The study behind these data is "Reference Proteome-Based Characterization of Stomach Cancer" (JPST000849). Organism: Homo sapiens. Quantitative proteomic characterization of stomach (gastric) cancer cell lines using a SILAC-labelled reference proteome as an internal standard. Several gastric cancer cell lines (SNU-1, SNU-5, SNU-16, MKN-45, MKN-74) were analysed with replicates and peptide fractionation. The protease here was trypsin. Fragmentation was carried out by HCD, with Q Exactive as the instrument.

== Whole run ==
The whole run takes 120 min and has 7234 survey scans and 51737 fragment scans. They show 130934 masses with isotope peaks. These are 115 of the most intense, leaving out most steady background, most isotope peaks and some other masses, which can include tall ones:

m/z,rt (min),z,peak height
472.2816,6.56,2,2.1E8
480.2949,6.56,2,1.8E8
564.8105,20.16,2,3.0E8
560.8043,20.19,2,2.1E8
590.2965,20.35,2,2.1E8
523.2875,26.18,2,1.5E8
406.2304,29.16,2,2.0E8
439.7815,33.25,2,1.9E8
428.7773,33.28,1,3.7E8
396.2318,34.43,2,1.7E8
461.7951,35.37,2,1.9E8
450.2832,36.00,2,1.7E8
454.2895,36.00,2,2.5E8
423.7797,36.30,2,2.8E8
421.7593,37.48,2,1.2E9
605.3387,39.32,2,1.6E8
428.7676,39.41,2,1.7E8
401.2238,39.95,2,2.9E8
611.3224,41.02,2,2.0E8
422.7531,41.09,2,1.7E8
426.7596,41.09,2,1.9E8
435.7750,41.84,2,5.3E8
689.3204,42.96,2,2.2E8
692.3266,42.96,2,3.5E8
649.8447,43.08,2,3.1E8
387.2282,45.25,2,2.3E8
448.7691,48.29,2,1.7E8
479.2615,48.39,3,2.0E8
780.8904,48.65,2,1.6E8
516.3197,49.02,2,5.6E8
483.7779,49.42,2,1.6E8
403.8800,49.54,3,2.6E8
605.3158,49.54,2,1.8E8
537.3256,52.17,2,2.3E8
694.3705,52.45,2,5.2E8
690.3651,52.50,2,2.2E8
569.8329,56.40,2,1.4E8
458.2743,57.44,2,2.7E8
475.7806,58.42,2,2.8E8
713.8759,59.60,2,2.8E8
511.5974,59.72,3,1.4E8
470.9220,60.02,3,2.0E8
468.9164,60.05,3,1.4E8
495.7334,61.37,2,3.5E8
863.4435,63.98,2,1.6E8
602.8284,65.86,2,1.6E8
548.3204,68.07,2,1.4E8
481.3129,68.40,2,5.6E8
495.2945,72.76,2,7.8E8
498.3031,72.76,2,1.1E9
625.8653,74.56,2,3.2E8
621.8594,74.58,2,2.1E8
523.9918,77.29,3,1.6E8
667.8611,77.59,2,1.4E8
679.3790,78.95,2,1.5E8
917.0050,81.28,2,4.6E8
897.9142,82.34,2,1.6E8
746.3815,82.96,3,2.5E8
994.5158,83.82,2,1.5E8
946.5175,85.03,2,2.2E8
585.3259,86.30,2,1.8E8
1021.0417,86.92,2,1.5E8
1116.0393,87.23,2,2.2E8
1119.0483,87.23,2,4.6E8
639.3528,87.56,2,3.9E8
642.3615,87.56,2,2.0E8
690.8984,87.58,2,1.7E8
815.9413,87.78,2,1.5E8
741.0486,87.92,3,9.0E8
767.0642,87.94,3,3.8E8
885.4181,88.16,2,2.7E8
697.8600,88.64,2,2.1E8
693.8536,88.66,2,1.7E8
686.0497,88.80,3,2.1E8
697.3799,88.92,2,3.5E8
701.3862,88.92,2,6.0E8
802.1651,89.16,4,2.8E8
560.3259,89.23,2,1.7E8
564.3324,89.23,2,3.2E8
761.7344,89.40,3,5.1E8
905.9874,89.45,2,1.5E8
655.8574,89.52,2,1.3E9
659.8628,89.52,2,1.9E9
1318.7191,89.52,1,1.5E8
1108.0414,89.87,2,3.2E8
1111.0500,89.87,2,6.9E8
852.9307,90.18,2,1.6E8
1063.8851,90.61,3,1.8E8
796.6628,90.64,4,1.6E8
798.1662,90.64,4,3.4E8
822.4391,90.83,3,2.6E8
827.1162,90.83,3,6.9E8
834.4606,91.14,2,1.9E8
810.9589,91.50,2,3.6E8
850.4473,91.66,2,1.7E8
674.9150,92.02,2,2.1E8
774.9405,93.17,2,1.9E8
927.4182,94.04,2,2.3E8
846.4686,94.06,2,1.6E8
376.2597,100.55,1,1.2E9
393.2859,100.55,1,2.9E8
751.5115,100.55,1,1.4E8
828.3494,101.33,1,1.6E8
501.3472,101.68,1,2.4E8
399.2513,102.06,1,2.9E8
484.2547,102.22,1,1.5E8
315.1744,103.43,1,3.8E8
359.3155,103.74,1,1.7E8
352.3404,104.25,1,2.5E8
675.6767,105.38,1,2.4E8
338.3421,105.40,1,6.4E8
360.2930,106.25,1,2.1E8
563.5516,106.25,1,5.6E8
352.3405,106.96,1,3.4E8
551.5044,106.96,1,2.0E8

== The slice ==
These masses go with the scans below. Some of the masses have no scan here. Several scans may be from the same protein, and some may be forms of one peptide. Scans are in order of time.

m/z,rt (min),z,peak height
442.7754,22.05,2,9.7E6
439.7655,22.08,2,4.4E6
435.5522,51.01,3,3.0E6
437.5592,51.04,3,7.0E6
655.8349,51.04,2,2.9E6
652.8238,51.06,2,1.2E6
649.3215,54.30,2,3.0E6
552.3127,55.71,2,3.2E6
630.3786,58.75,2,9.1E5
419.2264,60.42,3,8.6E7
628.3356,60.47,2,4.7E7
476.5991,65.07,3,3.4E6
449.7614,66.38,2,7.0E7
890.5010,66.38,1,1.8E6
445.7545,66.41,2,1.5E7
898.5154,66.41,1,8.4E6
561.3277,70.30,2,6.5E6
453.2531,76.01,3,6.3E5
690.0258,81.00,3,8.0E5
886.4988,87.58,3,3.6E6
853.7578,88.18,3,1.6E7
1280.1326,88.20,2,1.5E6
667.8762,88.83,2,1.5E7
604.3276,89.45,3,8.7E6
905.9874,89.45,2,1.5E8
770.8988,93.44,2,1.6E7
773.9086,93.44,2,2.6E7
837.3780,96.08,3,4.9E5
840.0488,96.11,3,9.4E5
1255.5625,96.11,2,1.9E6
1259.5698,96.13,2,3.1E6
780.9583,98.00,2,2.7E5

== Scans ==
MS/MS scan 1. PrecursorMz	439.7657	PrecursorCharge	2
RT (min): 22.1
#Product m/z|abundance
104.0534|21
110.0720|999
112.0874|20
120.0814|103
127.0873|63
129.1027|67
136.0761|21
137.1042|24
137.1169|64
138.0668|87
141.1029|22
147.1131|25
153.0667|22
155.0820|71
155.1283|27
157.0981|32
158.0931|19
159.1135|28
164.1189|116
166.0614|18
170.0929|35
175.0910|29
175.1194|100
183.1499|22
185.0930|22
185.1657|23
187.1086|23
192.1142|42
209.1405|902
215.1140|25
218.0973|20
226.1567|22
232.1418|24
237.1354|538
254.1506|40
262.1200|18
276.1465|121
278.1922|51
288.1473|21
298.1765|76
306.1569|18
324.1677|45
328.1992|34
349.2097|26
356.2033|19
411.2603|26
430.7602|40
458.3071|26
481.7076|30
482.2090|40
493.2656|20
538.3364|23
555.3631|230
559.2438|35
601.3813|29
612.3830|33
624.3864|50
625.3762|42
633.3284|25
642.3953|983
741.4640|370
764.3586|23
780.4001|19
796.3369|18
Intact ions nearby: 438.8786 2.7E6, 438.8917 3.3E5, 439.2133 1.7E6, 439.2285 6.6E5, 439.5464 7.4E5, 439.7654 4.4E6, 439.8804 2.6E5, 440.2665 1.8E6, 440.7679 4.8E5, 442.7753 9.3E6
Match: HVSPLIGR (confidence 0.99)
Peak labels: 110.0720 = immonium H, 112.0874 = immonium R-NH3, 157.0981 = int SP-CO, 158.0931 = y1-NH3, 159.1135 = int VS-CO, 175.1194 = y1, 185.0930 = int SP, 187.1086 = int VS, 209.1405 = a2, 215.1140 = y2-NH3, 232.1418 = y2, 237.1354 = b2, 298.1765 = int SPL, 306.1569 = b3-H2O, 324.1677 = b3, 328.1992 = y3-NH3, 411.2603 = int SPLI, 430.7602 = precursor-H2O 2+, 458.3071 = y4, 538.3364 = y5-NH3, 555.3631 = y5, 624.3864 = y6-H2O, 642.3953 = y6, 741.4640 = y7

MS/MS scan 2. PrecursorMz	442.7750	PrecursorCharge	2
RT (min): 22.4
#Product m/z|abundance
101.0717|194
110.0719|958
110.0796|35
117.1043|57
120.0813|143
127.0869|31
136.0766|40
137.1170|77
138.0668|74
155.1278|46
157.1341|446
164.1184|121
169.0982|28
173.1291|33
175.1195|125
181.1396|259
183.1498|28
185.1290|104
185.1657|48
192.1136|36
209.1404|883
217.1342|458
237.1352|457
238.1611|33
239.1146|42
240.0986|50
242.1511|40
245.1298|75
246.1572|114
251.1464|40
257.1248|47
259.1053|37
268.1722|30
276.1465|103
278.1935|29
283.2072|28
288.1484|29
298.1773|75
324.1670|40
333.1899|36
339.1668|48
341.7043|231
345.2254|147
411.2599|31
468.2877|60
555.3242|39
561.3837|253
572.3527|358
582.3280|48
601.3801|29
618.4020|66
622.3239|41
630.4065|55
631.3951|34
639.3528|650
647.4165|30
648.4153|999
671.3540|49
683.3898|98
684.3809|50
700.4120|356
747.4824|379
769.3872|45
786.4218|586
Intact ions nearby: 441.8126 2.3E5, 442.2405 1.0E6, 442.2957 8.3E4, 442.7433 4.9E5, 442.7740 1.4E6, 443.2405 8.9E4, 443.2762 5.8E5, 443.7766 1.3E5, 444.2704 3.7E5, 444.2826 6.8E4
Relative to scan 1, the neutral mass is about 6.02 Da heavier. Recurring here: scan 1's b2 and b3. Shifted by that mass: scan 1's y1 to 181.1396, y2 to 238.1611, y5 to 561.3837, y6 to 648.4153, y7 to 747.4824.
Match: HVSPLIGR[Label:13C(6)] (confidence 0.99)
Peak labels: 110.0719 = immonium H, 181.1396 = y1, 209.1404 = a2, 237.1352 = b2, 238.1611 = y2, 298.1773 = int SPL, 324.1670 = b3, 411.2599 = int SPLI, 561.3837 = y5, 630.4065 = y6-H2O, 648.4153 = y6, 747.4824 = y7

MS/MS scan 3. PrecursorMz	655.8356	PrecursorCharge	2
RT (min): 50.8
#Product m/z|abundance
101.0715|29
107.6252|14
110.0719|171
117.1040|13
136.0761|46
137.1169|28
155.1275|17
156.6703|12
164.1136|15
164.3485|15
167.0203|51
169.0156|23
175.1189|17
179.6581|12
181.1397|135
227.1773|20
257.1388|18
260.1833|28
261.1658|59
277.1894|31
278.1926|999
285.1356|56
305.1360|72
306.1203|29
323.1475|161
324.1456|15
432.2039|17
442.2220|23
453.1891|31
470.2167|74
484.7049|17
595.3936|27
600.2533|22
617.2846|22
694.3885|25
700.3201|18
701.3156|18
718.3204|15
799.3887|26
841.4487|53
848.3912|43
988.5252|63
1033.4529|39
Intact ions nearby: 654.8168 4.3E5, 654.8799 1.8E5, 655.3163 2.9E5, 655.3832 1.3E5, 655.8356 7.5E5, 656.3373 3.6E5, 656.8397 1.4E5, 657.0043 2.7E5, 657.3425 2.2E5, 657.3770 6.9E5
Match: ANHFFTVTDPR[Label:13C(6)] (confidence 0.99)
Peak labels: 110.0719 = immonium H, 164.1136 = y1-NH3, 181.1397 = y1, 257.1388 = int HF-CO, 260.1833 = y2-H2O, 261.1658 = y2-NH3, 278.1926 = y2, 285.1356 = int HF, 305.1360 = b3-H2O, 306.1203 = b3-NH3, 323.1475 = b3, 432.2039 = int HFF, 442.2220 = a4, 453.1891 = b4-NH3, 470.2167 = b4, 600.2533 = b5-NH3, 617.2846 = b5, 694.3885 = y6, 700.3201 = b6-H2O, 799.3887 = b7-H2O, 841.4487 = y7, 988.5252 = y8

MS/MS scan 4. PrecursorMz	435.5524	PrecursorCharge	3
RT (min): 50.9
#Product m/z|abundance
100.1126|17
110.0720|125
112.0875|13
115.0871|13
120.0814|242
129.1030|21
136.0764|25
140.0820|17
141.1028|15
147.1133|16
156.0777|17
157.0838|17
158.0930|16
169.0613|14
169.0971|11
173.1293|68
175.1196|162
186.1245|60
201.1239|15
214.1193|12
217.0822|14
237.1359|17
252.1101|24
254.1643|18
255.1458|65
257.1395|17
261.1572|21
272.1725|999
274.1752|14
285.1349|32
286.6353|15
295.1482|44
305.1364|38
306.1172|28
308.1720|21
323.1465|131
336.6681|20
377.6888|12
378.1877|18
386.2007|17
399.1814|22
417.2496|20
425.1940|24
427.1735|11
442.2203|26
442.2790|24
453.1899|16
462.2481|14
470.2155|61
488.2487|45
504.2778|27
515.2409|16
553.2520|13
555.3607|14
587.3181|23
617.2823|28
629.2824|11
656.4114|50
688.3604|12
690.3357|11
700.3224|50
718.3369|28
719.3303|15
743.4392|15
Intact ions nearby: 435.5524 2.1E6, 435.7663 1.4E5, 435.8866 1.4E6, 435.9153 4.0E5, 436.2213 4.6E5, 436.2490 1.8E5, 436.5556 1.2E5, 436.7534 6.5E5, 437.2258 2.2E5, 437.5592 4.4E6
Relative to scan 3, this peptide measures about 6.02 Da lighter. Recurring here: that scan's b3, b4 and b5. Moved by the same mass: scan 3's y1 to 175.1196, y2 to 272.1725, y6 to 688.3604.
Match: ANHFFTVTDPR (confidence 0.99)
Peak labels: 110.0720 = immonium H, 112.0875 = immonium R-NH3, 120.0814 = immonium F, 158.0930 = a2, 169.0613 = b2-NH3, 173.1293 = int TV-CO, 175.1196 = y1, 201.1239 = int TV, 217.0822 = int TD, 252.1101 = int NH, 254.1643 = y2-H2O, 255.1458 = y2-NH3, 257.1395 = int HF-CO, 272.1725 = y2, 285.1349 = int HF, 295.1482 = a3, 305.1364 = b3-H2O, 306.1172 = b3-NH3, 323.1465 = b3, 399.1814 = int NHF, 442.2203 = a4, 453.1899 = b4-NH3, 470.2155 = b4, 488.2487 = y4, 587.3181 = y5, 617.2823 = b5, 688.3604 = y6, 690.3357 = a6, 700.3224 = b6-H2O, 718.3369 = b6
Apparently also in the isolation window: VHAPGLNLSGVGGK, 3+, precursor 435.92. Ions: 147.1133 = y1, 237.1359 = b2, 261.1572 = y3, 308.1720 = b3, 417.2496 = y5, 462.2481 = b5, 504.2778 = y6

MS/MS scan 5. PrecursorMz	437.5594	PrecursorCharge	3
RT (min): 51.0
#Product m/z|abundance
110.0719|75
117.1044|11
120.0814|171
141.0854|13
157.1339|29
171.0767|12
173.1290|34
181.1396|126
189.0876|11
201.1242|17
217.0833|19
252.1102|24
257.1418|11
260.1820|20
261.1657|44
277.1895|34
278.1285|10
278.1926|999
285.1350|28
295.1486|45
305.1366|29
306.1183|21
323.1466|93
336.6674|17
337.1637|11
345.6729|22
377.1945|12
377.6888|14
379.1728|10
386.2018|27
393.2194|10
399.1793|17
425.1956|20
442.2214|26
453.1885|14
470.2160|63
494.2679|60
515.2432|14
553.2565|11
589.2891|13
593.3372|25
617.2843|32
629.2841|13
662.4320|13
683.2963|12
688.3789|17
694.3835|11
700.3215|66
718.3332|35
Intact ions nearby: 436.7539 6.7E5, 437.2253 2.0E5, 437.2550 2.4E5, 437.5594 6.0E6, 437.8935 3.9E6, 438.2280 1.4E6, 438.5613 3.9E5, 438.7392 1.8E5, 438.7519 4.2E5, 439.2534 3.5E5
Same neutral mass as scan 3, at another charge and at about the same time. Recurring here: scan 3's b3, b4, b5, y1, y2 and y6.
Match: ANHFFTVTDPR[Label:13C(6)] (confidence 0.99)
Peak labels: 110.0719 = immonium H, 120.0814 = immonium F, 173.1290 = int TV-CO, 181.1396 = y1, 189.0876 = int TD-CO, 201.1242 = int TV, 217.0833 = int TD, 252.1102 = int NH, 257.1418 = int HF-CO, 260.1820 = y2-H2O, 261.1657 = y2-NH3, 278.1926 = y2, 285.1350 = int HF, 295.1486 = a3, 305.1366 = b3-H2O, 306.1183 = b3-NH3, 323.1466 = b3, 393.2194 = y3, 399.1793 = int NHF, 442.2214 = a4, 453.1885 = b4-NH3, 470.2160 = b4, 494.2679 = y4, 589.2891 = a5, 593.3372 = y5, 617.2843 = b5, 694.3835 = y6, 700.3215 = b6-H2O, 718.3332 = b6

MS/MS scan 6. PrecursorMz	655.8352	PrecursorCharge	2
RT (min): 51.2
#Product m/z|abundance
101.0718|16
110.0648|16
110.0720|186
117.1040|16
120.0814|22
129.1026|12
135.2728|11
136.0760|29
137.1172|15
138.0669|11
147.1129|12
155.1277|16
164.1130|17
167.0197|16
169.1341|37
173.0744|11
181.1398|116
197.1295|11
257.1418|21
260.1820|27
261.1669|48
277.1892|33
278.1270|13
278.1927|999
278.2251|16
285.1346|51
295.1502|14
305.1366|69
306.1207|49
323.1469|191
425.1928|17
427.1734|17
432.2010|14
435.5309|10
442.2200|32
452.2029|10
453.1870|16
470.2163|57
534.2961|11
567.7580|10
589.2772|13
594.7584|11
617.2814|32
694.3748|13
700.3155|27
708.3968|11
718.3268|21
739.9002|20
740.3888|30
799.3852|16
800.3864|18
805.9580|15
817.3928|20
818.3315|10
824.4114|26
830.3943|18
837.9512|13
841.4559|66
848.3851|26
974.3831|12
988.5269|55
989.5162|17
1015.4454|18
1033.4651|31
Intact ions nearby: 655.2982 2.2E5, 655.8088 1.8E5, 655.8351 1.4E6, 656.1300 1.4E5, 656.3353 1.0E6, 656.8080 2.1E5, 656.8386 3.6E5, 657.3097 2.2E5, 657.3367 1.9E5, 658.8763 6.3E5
Same neutral mass as scan 5, in a different charge state and at about the same time. Recurring here: that scan's b3, b4, b5, b6, y1, y2 and y6.
Match: ANHFFTVTDPR[Label:13C(6)] (confidence 0.99)
Peak labels: 110.0720 = immonium H, 120.0814 = immonium F, 164.1130 = y1-NH3, 181.1398 = y1, 257.1418 = int HF-CO, 260.1820 = y2-H2O, 261.1669 = y2-NH3, 278.1927 = y2, 285.1346 = int HF, 295.1502 = a3, 305.1366 = b3-H2O, 306.1207 = b3-NH3, 323.1469 = b3, 432.2010 = int HFF, 442.2200 = a4, 452.2029 = b4-H2O, 453.1870 = b4-NH3, 470.2163 = b4, 617.2814 = b5, 694.3748 = y6, 700.3155 = b6-H2O, 718.3268 = b6, 799.3852 = b7-H2O, 800.3864 = b7-NH3, 817.3928 = b7, 824.4114 = y7-NH3, 841.4559 = y7, 988.5269 = y8, 1015.4454 = b9-H2O, 1033.4651 = b9

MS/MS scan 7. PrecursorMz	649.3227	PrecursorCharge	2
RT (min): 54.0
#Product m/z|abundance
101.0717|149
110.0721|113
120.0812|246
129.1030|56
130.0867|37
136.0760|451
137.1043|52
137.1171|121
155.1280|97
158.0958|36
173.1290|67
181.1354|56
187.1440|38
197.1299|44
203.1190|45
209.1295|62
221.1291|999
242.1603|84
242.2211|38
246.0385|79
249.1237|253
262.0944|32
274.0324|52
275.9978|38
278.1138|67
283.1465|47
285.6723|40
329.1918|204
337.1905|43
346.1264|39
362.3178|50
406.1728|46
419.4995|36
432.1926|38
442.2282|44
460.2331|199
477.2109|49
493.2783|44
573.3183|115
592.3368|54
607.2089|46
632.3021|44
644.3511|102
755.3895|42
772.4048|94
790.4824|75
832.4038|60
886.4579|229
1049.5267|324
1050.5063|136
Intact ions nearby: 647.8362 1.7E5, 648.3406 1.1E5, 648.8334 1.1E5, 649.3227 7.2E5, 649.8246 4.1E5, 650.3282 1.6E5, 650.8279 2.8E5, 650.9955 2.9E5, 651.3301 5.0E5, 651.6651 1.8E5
Match: TFYNQAIMSSK[Label:13C(6)15N(2)] (confidence 0.99)
Peak labels: 101.0717 = immonium Q, 120.0812 = immonium F, 136.0760 = immonium Y, 137.1171 = y1-H2O, 155.1280 = y1, 221.1291 = a2, 242.1603 = y2, 249.1237 = b2, 278.1138 = int YN, 329.1918 = y3, 406.1728 = int YNQ, 442.2282 = y4-H2O, 460.2331 = y4, 477.2109 = int YNQA, 573.3183 = y5, 644.3511 = y6, 755.3895 = y7-NH3, 772.4048 = y7, 886.4579 = y8, 1049.5267 = y9

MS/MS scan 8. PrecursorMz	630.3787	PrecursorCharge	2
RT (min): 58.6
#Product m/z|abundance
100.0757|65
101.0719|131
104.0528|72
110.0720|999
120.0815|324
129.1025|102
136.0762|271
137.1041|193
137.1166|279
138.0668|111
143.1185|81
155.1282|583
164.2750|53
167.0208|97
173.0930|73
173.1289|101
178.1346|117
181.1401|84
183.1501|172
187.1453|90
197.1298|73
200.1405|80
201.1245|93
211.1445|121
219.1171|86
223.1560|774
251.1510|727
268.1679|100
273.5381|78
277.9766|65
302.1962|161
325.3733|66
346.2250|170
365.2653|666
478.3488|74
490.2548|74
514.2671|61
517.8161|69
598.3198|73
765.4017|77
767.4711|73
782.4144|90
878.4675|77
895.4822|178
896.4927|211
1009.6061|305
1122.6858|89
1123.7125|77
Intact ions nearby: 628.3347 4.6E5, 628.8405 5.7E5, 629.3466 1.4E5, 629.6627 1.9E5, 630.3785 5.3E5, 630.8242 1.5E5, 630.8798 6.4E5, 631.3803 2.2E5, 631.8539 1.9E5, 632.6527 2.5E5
Match: HLLETSTLPIK[Label:13C(6)15N(2)] (confidence 0.99)
Peak labels: 110.0720 = immonium H, 137.1166 = y1-H2O, 155.1282 = y1, 183.1501 = int LP-CO, 211.1445 = int LP, 223.1560 = a2, 251.1510 = b2, 346.2250 = b3-H2O, 365.2653 = y3, 478.3488 = y4, 767.4711 = y7, 782.4144 = b7, 895.4822 = b8, 1009.6061 = y9, 1122.6858 = y10

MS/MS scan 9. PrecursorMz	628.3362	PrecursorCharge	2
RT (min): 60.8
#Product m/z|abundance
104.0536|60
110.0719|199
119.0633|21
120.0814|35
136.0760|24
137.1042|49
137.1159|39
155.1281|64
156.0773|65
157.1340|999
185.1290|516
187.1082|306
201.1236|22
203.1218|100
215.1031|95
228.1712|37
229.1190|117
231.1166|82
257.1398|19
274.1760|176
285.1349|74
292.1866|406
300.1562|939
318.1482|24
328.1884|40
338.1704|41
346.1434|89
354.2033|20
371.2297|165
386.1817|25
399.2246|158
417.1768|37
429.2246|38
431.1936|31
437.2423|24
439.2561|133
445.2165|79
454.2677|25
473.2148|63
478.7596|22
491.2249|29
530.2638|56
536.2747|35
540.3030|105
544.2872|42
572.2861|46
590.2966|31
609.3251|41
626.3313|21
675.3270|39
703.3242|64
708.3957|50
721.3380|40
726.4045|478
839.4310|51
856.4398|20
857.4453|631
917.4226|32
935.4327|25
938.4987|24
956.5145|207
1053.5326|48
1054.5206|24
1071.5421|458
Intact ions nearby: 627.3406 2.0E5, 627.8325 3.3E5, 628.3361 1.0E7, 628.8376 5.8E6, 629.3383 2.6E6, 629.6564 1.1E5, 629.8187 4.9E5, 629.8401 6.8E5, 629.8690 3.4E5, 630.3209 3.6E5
Match: ALDVMVSTFHK[Label:13C(6)15N(2)] (confidence 0.99)
Peak labels: 104.0536 = immonium M, 110.0719 = immonium H, 120.0814 = immonium F, 137.1159 = y1-H2O, 155.1281 = y1, 157.1340 = a2, 185.1290 = b2, 187.1082 = int VS, 201.1236 = int LD-CO, 203.1218 = int VM-CO, 215.1031 = int DV, 229.1190 = int LD, 231.1166 = int VM, 257.1398 = int FH-CO, 274.1760 = y2-H2O, 285.1349 = int FH, 292.1866 = y2, 300.1562 = b3, 318.1482 = int MVS, 328.1884 = int LDV, 346.1434 = int DVM, 371.2297 = a4, 386.1817 = int TFH, 399.2246 = b4, 429.2246 = y7 2+, 439.2561 = y3, 473.2148 = int STFH, 478.7596 = y8 2+, 530.2638 = b5, 536.2747 = y9 2+, 540.3030 = y4, 609.3251 = y5-H2O, 708.3957 = y6-H2O, 726.4045 = y6, 839.4310 = y7-H2O, 857.4453 = y7, 938.4987 = y8-H2O, 956.5145 = y8, 1053.5326 = y9-H2O, 1054.5206 = y9-NH3, 1071.5421 = y9

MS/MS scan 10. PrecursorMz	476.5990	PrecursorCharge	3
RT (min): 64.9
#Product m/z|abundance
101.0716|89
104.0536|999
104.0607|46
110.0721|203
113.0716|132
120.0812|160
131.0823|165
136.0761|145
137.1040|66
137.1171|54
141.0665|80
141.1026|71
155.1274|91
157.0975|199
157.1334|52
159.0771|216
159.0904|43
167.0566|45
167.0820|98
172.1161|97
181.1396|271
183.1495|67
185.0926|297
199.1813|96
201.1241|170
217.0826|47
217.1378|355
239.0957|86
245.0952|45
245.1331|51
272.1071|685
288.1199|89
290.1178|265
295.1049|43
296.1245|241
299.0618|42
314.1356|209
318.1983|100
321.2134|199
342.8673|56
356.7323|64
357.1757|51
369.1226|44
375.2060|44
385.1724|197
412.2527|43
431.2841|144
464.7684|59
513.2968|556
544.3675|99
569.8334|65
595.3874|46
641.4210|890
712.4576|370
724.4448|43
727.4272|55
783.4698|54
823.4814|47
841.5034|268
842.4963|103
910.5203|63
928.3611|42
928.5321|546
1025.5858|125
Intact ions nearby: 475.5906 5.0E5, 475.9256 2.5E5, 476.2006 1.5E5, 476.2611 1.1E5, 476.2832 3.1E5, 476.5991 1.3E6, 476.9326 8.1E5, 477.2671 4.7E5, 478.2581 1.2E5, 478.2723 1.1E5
Match: GTMIPSEAPLLHR[Label:13C(6)] (confidence 0.99)
Peak labels: 104.0536 = immonium M, 110.0721 = immonium H, 131.0823 = a2, 141.0665 = b2-H2O, 157.0975 = int PS-CO, 159.0771 = b2, 167.0820 = int PS-H2O, 181.1396 = y1, 185.0926 = int PS, 217.0826 = int SE, 217.1378 = int MI-CO, 245.1331 = int MI, 272.1071 = b3-H2O, 288.1199 = int SEA, 290.1178 = b3, 296.1245 = int PSE-H2O, 314.1356 = int PSE, 318.1983 = y2, 321.2134 = y5 2+, 356.7323 = y6 2+, 385.1724 = int PSEA, 412.2527 = y7-H2O 2+, 431.2841 = y3, 464.7684 = y8 2+, 513.2968 = y9 2+, 544.3675 = y4, 569.8334 = y10 2+, 641.4210 = y5, 712.4576 = y6, 841.5034 = y7, 910.5203 = y8-H2O, 928.5321 = y8, 1025.5858 = y9

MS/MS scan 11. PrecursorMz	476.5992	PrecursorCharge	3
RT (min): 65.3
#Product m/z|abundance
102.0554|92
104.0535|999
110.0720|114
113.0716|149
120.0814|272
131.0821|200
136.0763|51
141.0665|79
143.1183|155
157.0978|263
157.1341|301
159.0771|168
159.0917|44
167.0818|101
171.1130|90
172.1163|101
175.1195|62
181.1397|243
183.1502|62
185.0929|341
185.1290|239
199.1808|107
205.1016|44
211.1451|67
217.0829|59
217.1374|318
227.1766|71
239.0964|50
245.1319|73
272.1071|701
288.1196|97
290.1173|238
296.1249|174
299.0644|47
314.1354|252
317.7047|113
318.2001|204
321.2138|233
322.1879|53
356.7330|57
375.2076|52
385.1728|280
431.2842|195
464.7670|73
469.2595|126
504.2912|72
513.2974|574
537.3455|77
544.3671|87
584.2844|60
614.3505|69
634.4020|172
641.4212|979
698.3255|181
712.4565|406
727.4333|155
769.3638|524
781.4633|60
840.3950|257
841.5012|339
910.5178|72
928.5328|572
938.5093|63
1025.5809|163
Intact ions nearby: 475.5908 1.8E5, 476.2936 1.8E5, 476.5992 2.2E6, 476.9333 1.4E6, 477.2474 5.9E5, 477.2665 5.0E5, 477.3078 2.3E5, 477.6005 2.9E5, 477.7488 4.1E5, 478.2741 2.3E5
Same precursor as scan 10 and at about the same time. Shared peaks include scan 10's y5 2+, y6, y6 2+, y7, y8, y8 2+, y9 and y9 2+.
Match: GTMIPSEAPLLHR[Label:13C(6)] (confidence 0.99)
Peak labels: 102.0554 = immonium E, 104.0535 = immonium M, 110.0720 = immonium H, 131.0821 = a2, 141.0665 = b2-H2O, 157.0978 = int PS-CO, 159.0771 = b2, 167.0818 = int PS-H2O, 181.1397 = y1, 183.1502 = int IP-CO, 185.0929 = int PS, 199.1808 = int LL-CO, 211.1451 = int IP, 217.0829 = int SE, 217.1374 = int MI-CO, 227.1766 = int LL, 245.1319 = int MI, 272.1071 = b3-H2O, 288.1196 = int SEA, 290.1173 = b3, 296.1249 = int PSE-H2O, 314.1354 = int PSE, 318.2001 = y2, 321.2138 = y5 2+, 356.7330 = y6 2+, 385.1728 = int PSEA, 431.2842 = y3, 464.7670 = y8 2+, 504.2912 = y9-H2O 2+, 513.2974 = y9 2+, 544.3671 = y4, 641.4212 = y5, 698.3255 = b7-H2O, 712.4565 = y6, 769.3638 = b8-H2O, 841.5012 = y7, 910.5178 = y8-H2O, 928.5328 = y8, 1025.5809 = y9

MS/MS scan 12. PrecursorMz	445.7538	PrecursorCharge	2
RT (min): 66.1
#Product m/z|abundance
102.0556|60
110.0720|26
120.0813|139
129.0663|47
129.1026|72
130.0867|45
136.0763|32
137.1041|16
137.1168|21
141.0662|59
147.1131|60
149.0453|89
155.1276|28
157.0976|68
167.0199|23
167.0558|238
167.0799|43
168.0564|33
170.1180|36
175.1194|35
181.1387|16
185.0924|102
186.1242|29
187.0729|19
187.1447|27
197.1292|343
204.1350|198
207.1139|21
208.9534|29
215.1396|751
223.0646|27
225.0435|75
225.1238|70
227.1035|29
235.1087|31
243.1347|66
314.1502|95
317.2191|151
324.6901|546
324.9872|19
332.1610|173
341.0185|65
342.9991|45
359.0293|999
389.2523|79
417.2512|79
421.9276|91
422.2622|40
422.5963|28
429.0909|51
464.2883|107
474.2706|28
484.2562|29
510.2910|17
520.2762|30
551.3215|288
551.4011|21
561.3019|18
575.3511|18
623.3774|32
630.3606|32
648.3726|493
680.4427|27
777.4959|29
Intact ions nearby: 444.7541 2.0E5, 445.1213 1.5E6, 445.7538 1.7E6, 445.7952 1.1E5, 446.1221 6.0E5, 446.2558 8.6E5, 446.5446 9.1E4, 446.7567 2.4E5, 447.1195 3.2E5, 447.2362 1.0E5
Match: ELPSFLGK (confidence 0.99)
Peak labels: 102.0556 = a1, 120.0813 = immonium F, 129.1026 = y1-H2O, 130.0867 = y1-NH3, 147.1131 = y1, 157.0976 = int PS-CO, 185.0924 = int PS, 186.1242 = y2-H2O, 204.1350 = y2, 207.1139 = int SF-CO, 215.1396 = a2, 225.1238 = b2-H2O, 235.1087 = int SF, 243.1347 = b2, 314.1502 = int PSF-H2O, 317.2191 = y3, 324.6901 = y6 2+, 332.1610 = int PSF, 464.2883 = y4, 551.3215 = y5, 630.3606 = y6-H2O, 648.3726 = y6

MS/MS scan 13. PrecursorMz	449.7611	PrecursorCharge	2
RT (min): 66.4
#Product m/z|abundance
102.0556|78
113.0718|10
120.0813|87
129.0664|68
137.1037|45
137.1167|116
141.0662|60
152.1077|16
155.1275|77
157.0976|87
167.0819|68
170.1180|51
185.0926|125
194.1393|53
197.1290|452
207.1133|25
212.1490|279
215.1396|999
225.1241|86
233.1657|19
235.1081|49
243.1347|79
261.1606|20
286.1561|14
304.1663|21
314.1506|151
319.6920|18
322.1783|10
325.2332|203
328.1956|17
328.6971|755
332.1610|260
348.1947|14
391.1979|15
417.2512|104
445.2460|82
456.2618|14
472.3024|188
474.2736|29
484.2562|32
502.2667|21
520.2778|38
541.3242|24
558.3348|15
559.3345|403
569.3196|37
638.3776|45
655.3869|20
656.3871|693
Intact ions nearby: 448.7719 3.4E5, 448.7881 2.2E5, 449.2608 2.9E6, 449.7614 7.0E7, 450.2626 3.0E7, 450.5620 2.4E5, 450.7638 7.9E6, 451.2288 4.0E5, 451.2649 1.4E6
Against scan 12, the neutral mass is about 8.01 Da heavier. Recurring here: scan 12's b2. Shifted by that mass: scan 12's y1 to 155.1275, y2 to 212.1490, y3 to 325.2332, y4 to 472.3024, y5 to 559.3345.
Match: ELPSFLGK[Label:13C(6)15N(2)] (confidence 0.99)
Peak labels: 102.0556 = a1, 120.0813 = immonium F, 137.1167 = y1-H2O, 155.1275 = y1, 157.0976 = int PS-CO, 167.0819 = int PS-H2O, 185.0926 = int PS, 194.1393 = y2-H2O, 207.1133 = int SF-CO, 212.1490 = y2, 215.1396 = a2, 225.1241 = b2-H2O, 233.1657 = int FL-CO, 235.1081 = int SF, 243.1347 = b2, 261.1606 = int FL, 314.1506 = int PSF-H2O, 319.6920 = y6-H2O 2+, 322.1783 = b3-H2O, 325.2332 = y3, 328.6971 = y6 2+, 332.1610 = int PSF, 348.1947 = int SFL, 445.2460 = int LPSF, 472.3024 = y4, 502.2667 = int PSFLG, 541.3242 = y5-H2O, 559.3345 = y5, 638.3776 = y6-H2O, 656.3871 = y6

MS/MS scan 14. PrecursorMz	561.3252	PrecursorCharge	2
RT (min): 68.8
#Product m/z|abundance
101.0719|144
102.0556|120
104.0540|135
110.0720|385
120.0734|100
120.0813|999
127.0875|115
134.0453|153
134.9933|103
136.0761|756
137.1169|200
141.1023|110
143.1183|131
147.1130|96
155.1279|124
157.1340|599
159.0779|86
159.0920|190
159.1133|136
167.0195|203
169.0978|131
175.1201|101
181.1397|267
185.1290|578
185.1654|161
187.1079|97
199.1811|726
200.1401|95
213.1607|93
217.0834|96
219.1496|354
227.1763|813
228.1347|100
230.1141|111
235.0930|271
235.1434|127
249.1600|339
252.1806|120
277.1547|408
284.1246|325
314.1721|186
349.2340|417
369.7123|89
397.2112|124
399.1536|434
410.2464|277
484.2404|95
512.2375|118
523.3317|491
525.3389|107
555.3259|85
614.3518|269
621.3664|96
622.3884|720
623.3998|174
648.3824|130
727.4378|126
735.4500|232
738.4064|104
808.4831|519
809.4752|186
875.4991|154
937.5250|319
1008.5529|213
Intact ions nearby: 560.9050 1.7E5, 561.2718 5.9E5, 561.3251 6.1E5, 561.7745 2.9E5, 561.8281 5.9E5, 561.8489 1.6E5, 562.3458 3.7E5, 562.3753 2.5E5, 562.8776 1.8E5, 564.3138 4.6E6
Match: LAEWVLTQR[Label:13C(6)] (confidence 0.99)
Peak labels: 101.0719 = immonium Q, 102.0556 = immonium E, 157.1340 = a2, 159.0920 = immonium W, 181.1397 = y1, 185.1290 = b2, 314.1721 = b3, 410.2464 = y3, 523.3317 = y4, 808.4831 = y6, 937.5250 = y7, 1008.5529 = y8

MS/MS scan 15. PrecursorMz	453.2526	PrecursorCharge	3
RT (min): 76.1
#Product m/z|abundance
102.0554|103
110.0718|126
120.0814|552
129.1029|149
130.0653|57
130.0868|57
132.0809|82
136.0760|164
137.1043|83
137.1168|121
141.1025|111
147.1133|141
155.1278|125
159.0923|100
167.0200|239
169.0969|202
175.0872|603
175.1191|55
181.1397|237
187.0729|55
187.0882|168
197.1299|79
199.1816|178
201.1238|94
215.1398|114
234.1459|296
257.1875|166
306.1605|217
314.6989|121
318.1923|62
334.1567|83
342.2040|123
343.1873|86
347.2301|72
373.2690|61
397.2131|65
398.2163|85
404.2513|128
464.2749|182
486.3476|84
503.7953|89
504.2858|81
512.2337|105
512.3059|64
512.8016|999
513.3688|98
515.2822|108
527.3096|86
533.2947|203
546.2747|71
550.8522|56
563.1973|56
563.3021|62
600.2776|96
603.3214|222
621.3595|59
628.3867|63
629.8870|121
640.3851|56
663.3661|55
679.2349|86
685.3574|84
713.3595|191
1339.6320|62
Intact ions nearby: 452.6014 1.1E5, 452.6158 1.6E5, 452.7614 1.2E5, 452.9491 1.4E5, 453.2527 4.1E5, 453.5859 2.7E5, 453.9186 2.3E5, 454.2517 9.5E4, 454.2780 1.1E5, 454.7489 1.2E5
Match: FWPAIDDGLR[Label:13C(6)]R[Label:13C(6)] (confidence 0.98)
Peak labels: 120.0814 = immonium F, 159.0923 = immonium W, 181.1397 = y1, 257.1875 = y4 2+, 306.1605 = a2, 314.6989 = y5 2+, 334.1567 = b2, 342.2040 = y9 3+, 464.2749 = y8 2+, 503.7953 = y9-H2O 2+, 504.2858 = y9-NH3 2+, 512.2337 = int PAIDD, 512.8016 = y9 2+, 513.3688 = y4

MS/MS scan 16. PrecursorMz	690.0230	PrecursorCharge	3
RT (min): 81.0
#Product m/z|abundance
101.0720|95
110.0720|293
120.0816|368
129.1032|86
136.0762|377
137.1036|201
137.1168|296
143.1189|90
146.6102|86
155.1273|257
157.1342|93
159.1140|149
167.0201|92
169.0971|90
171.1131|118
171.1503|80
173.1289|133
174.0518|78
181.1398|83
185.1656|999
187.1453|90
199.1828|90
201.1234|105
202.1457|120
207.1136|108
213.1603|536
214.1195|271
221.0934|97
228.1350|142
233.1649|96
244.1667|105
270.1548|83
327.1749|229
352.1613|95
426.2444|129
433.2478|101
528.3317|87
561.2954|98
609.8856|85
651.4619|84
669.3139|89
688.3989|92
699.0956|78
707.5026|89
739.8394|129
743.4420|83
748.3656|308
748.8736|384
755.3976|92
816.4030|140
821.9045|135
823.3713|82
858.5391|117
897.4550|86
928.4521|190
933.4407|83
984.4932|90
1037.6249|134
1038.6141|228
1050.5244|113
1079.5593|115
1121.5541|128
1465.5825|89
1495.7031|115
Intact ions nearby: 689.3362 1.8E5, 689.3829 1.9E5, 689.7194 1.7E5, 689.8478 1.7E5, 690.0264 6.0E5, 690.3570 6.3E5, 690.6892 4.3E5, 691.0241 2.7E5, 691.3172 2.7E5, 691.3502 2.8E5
Match: LVVNFPNYHQTSEIVGDK[Label:13C(6)15N(2)] (confidence 0.90)
Peak labels: 101.0720 = immonium Q, 110.0720 = immonium H, 120.0816 = immonium F, 136.0762 = immonium Y, 137.1168 = y1-H2O, 155.1273 = y1, 185.1656 = a2, 213.1603 = b2, 214.1195 = int VN, 270.1548 = y2, 327.1749 = y3, 426.2444 = y4, 561.2954 = y10 2+, 739.8394 = y13-NH3 2+, 748.3656 = y13 2+, 748.8736 = y13 2+ M+1, 755.3976 = y7, 821.9045 = b14 2+, 928.4521 = y16 2+, 984.4932 = y9, 1121.5541 = y10, 1495.7031 = y13

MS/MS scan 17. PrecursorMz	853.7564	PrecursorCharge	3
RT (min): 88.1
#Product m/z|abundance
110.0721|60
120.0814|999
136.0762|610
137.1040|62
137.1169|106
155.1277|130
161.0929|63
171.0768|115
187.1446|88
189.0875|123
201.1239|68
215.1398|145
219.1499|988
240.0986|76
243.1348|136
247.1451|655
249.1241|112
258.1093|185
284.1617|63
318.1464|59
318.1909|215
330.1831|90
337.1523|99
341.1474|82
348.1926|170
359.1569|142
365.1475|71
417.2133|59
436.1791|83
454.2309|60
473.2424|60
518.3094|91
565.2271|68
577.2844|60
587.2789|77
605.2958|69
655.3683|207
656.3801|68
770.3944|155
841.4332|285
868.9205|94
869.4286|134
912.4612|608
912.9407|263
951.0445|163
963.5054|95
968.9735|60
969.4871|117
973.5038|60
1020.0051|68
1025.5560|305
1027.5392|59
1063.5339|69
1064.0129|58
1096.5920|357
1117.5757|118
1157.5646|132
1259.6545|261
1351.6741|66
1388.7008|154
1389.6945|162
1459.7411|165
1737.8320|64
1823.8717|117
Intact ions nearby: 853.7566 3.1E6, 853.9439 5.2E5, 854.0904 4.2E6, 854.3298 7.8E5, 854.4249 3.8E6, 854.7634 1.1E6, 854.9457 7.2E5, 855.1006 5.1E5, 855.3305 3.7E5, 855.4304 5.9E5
Match: VFTSSTISGGYAEYALAADHTVYK[Label:13C(6)15N(2)] (confidence 0.99)
Peak labels: 110.0721 = immonium H, 120.0814 = immonium F, 136.0762 = immonium Y, 137.1169 = y1-H2O, 155.1277 = y1, 161.0929 = int TS-CO, 171.0768 = int TS-H2O, 187.1446 = int TI-CO, 189.0875 = int TS, 201.1239 = int IS, 215.1398 = int TI, 219.1499 = a2, 247.1451 = b2, 249.1241 = int FT, 258.1093 = int AAD, 318.1909 = y2, 330.1831 = b3-H2O, 348.1926 = b3, 365.1475 = int SGGY, 417.2133 = b4-H2O, 518.3094 = y4, 605.2958 = b6-H2O, 655.3683 = y5, 770.3944 = y6, 841.4332 = y7, 868.9205 = y16 2+, 869.4286 = y16 2+ M+1, 1025.5560 = y9, 1096.5920 = y10, 1259.6545 = y11, 1388.7008 = y12, 1389.6945 = y12 M+1, 1459.7411 = y13, 1823.8717 = y17

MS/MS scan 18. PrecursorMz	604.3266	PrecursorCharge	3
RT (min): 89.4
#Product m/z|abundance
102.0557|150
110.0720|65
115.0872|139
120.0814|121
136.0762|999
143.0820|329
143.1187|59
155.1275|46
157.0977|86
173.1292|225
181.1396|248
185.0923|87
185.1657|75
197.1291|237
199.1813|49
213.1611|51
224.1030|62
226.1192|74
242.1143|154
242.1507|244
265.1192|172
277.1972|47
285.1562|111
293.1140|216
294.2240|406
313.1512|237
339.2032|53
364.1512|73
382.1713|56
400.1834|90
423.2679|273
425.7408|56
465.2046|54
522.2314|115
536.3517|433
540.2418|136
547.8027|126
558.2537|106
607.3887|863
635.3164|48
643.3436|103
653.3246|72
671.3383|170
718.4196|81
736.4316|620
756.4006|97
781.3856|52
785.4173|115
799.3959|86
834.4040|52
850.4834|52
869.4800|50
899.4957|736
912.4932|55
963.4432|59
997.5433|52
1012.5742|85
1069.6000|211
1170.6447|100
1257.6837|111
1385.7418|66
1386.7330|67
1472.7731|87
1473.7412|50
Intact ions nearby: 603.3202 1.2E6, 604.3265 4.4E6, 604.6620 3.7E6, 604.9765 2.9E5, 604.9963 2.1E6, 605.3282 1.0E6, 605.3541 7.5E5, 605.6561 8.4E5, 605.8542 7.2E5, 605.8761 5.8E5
Match: AAVPSGASTGIYEALELR[Label:13C(6)] (confidence 0.99)
Peak labels: 102.0557 = immonium E, 115.0872 = a2, 136.0762 = immonium Y, 143.0820 = b2, 157.0977 = int PS-CO, 181.1396 = y1, 185.0923 = int PS, 197.1291 = int VP, 224.1030 = int PSG-H2O, 242.1143 = int PSG, 242.1507 = b3, 265.1192 = int YE-CO, 277.1972 = y2-NH3, 293.1140 = int YE, 294.2240 = y2, 313.1512 = int PSGA, 339.2032 = b4, 364.1512 = int YEA, 400.1834 = int PSGAS, 423.2679 = y3, 536.3517 = y4, 607.3887 = y5, 718.4196 = y6-H2O, 736.4316 = y6, 781.3856 = b10-H2O, 785.4173 = y15 2+, 799.3959 = b10, 899.4957 = y7, 1012.5742 = y8, 1069.6000 = y9, 1170.6447 = y10, 1257.6837 = y11, 1385.7418 = y13, 1472.7731 = y14

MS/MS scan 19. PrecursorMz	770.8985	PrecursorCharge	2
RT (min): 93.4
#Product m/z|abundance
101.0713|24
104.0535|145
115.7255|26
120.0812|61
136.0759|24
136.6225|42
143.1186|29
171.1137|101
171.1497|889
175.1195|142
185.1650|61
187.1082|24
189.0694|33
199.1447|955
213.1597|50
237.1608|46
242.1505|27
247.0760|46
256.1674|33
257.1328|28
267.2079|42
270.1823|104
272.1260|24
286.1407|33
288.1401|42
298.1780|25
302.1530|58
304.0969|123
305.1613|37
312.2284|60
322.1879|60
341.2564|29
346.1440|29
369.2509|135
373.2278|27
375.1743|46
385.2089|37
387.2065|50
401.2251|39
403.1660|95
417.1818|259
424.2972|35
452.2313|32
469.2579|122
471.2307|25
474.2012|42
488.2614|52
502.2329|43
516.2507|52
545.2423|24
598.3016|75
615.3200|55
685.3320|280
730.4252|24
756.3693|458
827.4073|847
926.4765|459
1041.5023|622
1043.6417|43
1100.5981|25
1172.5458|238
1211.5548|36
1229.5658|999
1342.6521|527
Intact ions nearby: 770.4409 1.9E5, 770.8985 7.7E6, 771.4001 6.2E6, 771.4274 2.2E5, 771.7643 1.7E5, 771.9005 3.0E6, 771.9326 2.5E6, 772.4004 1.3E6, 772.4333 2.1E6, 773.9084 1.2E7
Match: VVIGMDVAASEFFR (confidence 0.99)
Peak labels: 104.0535 = immonium M, 120.0812 = immonium F, 143.1186 = int IG-CO, 171.1137 = int IG, 171.1497 = a2, 175.1195 = y1, 185.1650 = int VI-CO, 189.0694 = int GM, 199.1447 = b2, 213.1597 = int VI, 242.1505 = int VAA, 247.0760 = int MD, 270.1823 = int VIG, 286.1407 = int DVA, 302.1530 = int IGM, 304.0969 = int GMD, 305.1613 = y2-NH3, 312.2284 = b3, 322.1879 = y2, 341.2564 = a4, 346.1440 = int MDV, 369.2509 = b4, 401.2251 = int VIGM, 403.1660 = int GMDV, 417.1818 = int IGMD, 452.2313 = y3-NH3, 469.2579 = y3, 598.3016 = y4, 615.3200 = b6, 685.3320 = y5, 756.3693 = y6, 827.4073 = y7, 926.4765 = y8, 1041.5023 = y9, 1172.5458 = y10, 1211.5548 = y11-H2O, 1229.5658 = y11, 1342.6521 = y12

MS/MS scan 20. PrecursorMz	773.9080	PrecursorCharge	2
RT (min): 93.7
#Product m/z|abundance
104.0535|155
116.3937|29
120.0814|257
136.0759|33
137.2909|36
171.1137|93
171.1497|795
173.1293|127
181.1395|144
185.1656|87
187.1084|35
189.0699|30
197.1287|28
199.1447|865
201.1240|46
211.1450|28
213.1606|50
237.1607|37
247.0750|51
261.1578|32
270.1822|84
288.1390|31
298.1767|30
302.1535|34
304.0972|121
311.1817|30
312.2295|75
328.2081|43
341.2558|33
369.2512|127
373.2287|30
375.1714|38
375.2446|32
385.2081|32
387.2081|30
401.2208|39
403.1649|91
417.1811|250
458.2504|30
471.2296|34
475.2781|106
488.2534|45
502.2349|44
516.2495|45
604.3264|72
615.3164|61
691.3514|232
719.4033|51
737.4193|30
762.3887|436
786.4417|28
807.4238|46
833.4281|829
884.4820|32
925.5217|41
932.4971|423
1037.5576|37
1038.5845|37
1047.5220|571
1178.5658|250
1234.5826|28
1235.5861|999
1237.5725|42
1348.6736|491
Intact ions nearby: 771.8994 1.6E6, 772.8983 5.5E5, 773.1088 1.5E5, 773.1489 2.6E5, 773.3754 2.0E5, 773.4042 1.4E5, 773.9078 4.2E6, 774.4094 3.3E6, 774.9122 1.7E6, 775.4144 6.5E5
Compared with scan 19, this peptide measures about 6.02 Da heavier. Shared peaks include scan 19's b2, b3, b4 and b6. Shifted by that mass: that scan's y1 to 181.1395, y2 to 328.2081, y3 to 475.2781, y4 to 604.3264, y5 to 691.3514.
Match: VVIGMDVAASEFFR[Label:13C(6)] (confidence 0.99)
Peak labels: 104.0535 = immonium M, 120.0814 = immonium F, 171.1137 = int IG, 171.1497 = a2, 181.1395 = y1, 185.1656 = int VI-CO, 189.0699 = int GM, 199.1447 = b2, 213.1606 = int VI, 247.0750 = int MD, 270.1822 = int VIG, 302.1535 = int IGM, 304.0972 = int GMD, 311.1817 = y2-NH3, 312.2295 = b3, 328.2081 = y2, 341.2558 = a4, 369.2512 = b4, 401.2208 = int VIGM, 403.1649 = int GMDV, 417.1811 = int IGMD, 458.2504 = y3-NH3, 475.2781 = y3, 604.3264 = y4, 615.3164 = b6, 691.3514 = y5, 762.3887 = y6, 833.4281 = y7, 932.4971 = y8, 1047.5220 = y9, 1178.5658 = y10, 1235.5861 = y11, 1348.6736 = y12

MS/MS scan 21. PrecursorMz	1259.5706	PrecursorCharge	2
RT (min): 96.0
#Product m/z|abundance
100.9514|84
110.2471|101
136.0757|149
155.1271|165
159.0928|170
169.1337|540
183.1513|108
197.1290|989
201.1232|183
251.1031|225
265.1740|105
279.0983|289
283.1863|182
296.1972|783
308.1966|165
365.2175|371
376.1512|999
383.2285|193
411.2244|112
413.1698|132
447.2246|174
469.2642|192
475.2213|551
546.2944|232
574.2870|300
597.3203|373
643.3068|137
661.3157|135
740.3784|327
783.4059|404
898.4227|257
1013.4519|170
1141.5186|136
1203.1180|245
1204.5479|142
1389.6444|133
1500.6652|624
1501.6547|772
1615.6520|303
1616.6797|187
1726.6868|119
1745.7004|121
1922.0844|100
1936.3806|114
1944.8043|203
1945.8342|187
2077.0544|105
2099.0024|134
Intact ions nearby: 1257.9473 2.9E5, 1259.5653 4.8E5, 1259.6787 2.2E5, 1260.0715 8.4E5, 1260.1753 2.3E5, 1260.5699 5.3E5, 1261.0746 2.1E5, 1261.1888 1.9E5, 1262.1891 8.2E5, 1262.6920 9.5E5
Match: DYPVVSIEDPFDQDDWGAWQK[Label:13C(6)15N(2)] (confidence 0.99)
Peak labels: 136.0757 = immonium Y, 155.1271 = y1, 159.0928 = immonium W, 169.1337 = int PV-CO, 197.1290 = int PV, 201.1232 = int SI, 251.1031 = a2, 265.1740 = y2-H2O, 279.0983 = b2, 283.1863 = y2, 296.1972 = int PVV, 376.1512 = b3, 383.2285 = int PVVS, 447.2246 = a4, 469.2642 = y3, 475.2213 = b4, 546.2944 = a5, 574.2870 = b5, 597.3203 = y5, 643.3068 = b6-H2O, 661.3157 = b6, 783.4059 = y6, 898.4227 = y7, 1013.4519 = y8, 1141.5186 = y9, 1500.6652 = y12

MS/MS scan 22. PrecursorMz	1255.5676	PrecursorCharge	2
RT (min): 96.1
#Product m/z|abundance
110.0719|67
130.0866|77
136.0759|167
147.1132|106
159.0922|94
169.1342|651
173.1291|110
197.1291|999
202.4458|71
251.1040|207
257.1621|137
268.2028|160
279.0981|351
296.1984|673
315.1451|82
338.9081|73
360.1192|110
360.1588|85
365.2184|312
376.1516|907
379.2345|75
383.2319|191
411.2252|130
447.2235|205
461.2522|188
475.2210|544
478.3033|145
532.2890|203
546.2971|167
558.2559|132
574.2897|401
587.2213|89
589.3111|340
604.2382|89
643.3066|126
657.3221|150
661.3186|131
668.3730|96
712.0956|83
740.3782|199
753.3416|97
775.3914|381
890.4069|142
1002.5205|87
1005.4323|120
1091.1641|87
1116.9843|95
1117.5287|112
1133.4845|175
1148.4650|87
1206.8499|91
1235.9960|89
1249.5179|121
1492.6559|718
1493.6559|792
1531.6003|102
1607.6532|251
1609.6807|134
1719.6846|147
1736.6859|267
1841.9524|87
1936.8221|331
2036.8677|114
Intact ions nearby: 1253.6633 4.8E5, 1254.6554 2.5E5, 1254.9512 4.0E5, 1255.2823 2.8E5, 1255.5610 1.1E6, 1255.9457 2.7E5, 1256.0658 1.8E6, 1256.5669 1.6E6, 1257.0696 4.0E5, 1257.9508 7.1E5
Relative to scan 21, this peptide measures about 8.01 Da lighter. Shared peaks include scan 21's b2, b3, b4, b5 and b6. Moved by the same mass: scan 21's y3 to 461.2522, y5 to 589.3111, y6 to 775.3914, y7 to 890.4069, y8 to 1005.4323.
Match: DYPVVSIEDPFDQDDWGAWQK (confidence 0.99)
Peak labels: 130.0866 = y1-NH3, 136.0759 = immonium Y, 147.1132 = y1, 159.0922 = immonium W, 169.1342 = int PV-CO, 197.1291 = int PV, 251.1040 = a2, 257.1621 = y2-H2O, 279.0981 = b2, 296.1984 = int PVV, 315.1451 = int WQ, 360.1588 = int DPF, 376.1516 = b3, 383.2319 = int PVVS, 447.2235 = a4, 461.2522 = y3, 475.2210 = b4, 532.2890 = y4, 546.2971 = a5, 574.2897 = b5, 589.3111 = y5, 643.3066 = b6-H2O, 661.3186 = b6, 775.3914 = y6, 890.4069 = y7, 1005.4323 = y8, 1492.6559 = y12, 1493.6559 = y12 M+1, 1719.6846 = y14-NH3, 1936.8221 = y16

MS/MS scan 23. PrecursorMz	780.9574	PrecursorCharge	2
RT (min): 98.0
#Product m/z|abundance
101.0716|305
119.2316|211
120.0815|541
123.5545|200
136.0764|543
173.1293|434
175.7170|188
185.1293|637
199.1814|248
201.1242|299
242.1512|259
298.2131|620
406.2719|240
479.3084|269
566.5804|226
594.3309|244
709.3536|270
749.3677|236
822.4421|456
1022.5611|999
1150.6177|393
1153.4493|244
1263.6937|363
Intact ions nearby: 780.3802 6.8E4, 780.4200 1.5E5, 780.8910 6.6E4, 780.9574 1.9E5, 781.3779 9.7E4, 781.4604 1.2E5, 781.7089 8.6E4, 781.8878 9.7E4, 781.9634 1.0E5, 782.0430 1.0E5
Match: IALLQSLLDDANLR[Label:13C(6)] (confidence 0.99)
Peak labels: 101.0716 = immonium Q, 173.1293 = int SL-CO, 185.1293 = b2, 201.1242 = int SL, 242.1512 = int LQ, 298.2131 = b3, 479.3084 = y4, 594.3309 = y5, 709.3536 = y6, 822.4421 = y7, 1022.5611 = y9, 1150.6177 = y10, 1263.6937 = y11

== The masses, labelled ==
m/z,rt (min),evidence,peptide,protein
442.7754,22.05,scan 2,HVSPLIGR[Label:13C(6)],SFXN1
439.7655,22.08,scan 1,HVSPLIGR,SFXN1
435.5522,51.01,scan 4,ANHFFTVTDPR,SFXN1
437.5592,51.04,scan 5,ANHFFTVTDPR[Label:13C(6)],SFXN1
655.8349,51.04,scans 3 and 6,ANHFFTVTDPR[Label:13C(6)],SFXN1
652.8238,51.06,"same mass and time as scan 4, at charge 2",ANHFFTVTDPR,SFXN1
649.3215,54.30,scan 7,TFYNQAIMSSK[Label:13C(6)15N(2)],MCCC2
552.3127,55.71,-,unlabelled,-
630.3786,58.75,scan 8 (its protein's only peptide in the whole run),HLLETSTLPIK[Label:13C(6)15N(2)],AFTPH (rests on one peptide)
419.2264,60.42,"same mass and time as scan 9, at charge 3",ALDVMVSTFHK[Label:13C(6)15N(2)],S100A4
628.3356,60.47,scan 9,ALDVMVSTFHK[Label:13C(6)15N(2)],S100A4
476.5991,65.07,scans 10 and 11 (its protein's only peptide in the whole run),GTMIPSEAPLLHR[Label:13C(6)],MRPL24 (rests on one peptide)
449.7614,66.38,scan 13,ELPSFLGK[Label:13C(6)15N(2)],S100A4
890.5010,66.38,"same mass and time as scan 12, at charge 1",ELPSFLGK,S100A4
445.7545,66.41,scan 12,ELPSFLGK,S100A4
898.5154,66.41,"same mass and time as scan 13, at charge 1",ELPSFLGK[Label:13C(6)15N(2)],S100A4
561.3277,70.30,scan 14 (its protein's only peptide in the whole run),LAEWVLTQR[Label:13C(6)],POGZ (rests on one peptide)
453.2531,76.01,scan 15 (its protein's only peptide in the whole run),FWPAIDDGLR[Label:13C(6)]R[Label:13C(6)],PLD3 (rests on one peptide)
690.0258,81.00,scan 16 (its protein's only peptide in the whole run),LVVNFPNYHQTSEIVGDK[Label:13C(6)15N(2)],FABP6 (rests on one peptide)
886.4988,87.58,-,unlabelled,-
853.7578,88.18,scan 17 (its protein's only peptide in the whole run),VFTSSTISGGYAEYALAADHTVYK[Label:13C(6)15N(2)],CRYZ (rests on one peptide)
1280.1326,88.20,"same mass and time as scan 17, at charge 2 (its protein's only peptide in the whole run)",VFTSSTISGGYAEYALAADHTVYK[Label:13C(6)15N(2)],CRYZ (rests on one peptide)
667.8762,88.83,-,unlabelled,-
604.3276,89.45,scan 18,AAVPSGASTGIYEALELR[Label:13C(6)],ENO1 (or a close relative)
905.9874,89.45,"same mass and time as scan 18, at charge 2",AAVPSGASTGIYEALELR[Label:13C(6)],ENO1 (or a close relative)
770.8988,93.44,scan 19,VVIGMDVAASEFFR,ENO1
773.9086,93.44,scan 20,VVIGMDVAASEFFR[Label:13C(6)],ENO1
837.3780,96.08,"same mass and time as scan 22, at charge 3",DYPVVSIEDPFDQDDWGAWQK,ENO1
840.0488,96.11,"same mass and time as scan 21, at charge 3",DYPVVSIEDPFDQDDWGAWQK[Label:13C(6)15N(2)],ENO1
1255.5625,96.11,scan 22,DYPVVSIEDPFDQDDWGAWQK,ENO1
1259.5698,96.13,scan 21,DYPVVSIEDPFDQDDWGAWQK[Label:13C(6)15N(2)],ENO1
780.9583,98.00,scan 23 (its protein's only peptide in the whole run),IALLQSLLDDANLR[Label:13C(6)],HOOK3 (rests on one peptide)

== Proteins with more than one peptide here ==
- Scans 1, 2, 3, 4, 5 and 6: 2 peptides of Sideroflexin-1 (SFXN1, Q9H9B4). These scans cover residues 25-35 and 171-178 of its 322 residues.
- Scans 9, 12 and 13: 2 peptides of Protein S100-A4 (S100A4, P26447). These scans cover residues 8-18 and 41-48 of its 101 residues.
- Scans 18, 19, 20, 21 and 22: 3 peptides of Alpha-enolase (ENO1, P06733). These scans cover residues 33-50, 240-253 and 286-306 of its 434 residues. 1 of the peptides could also come from a close relative.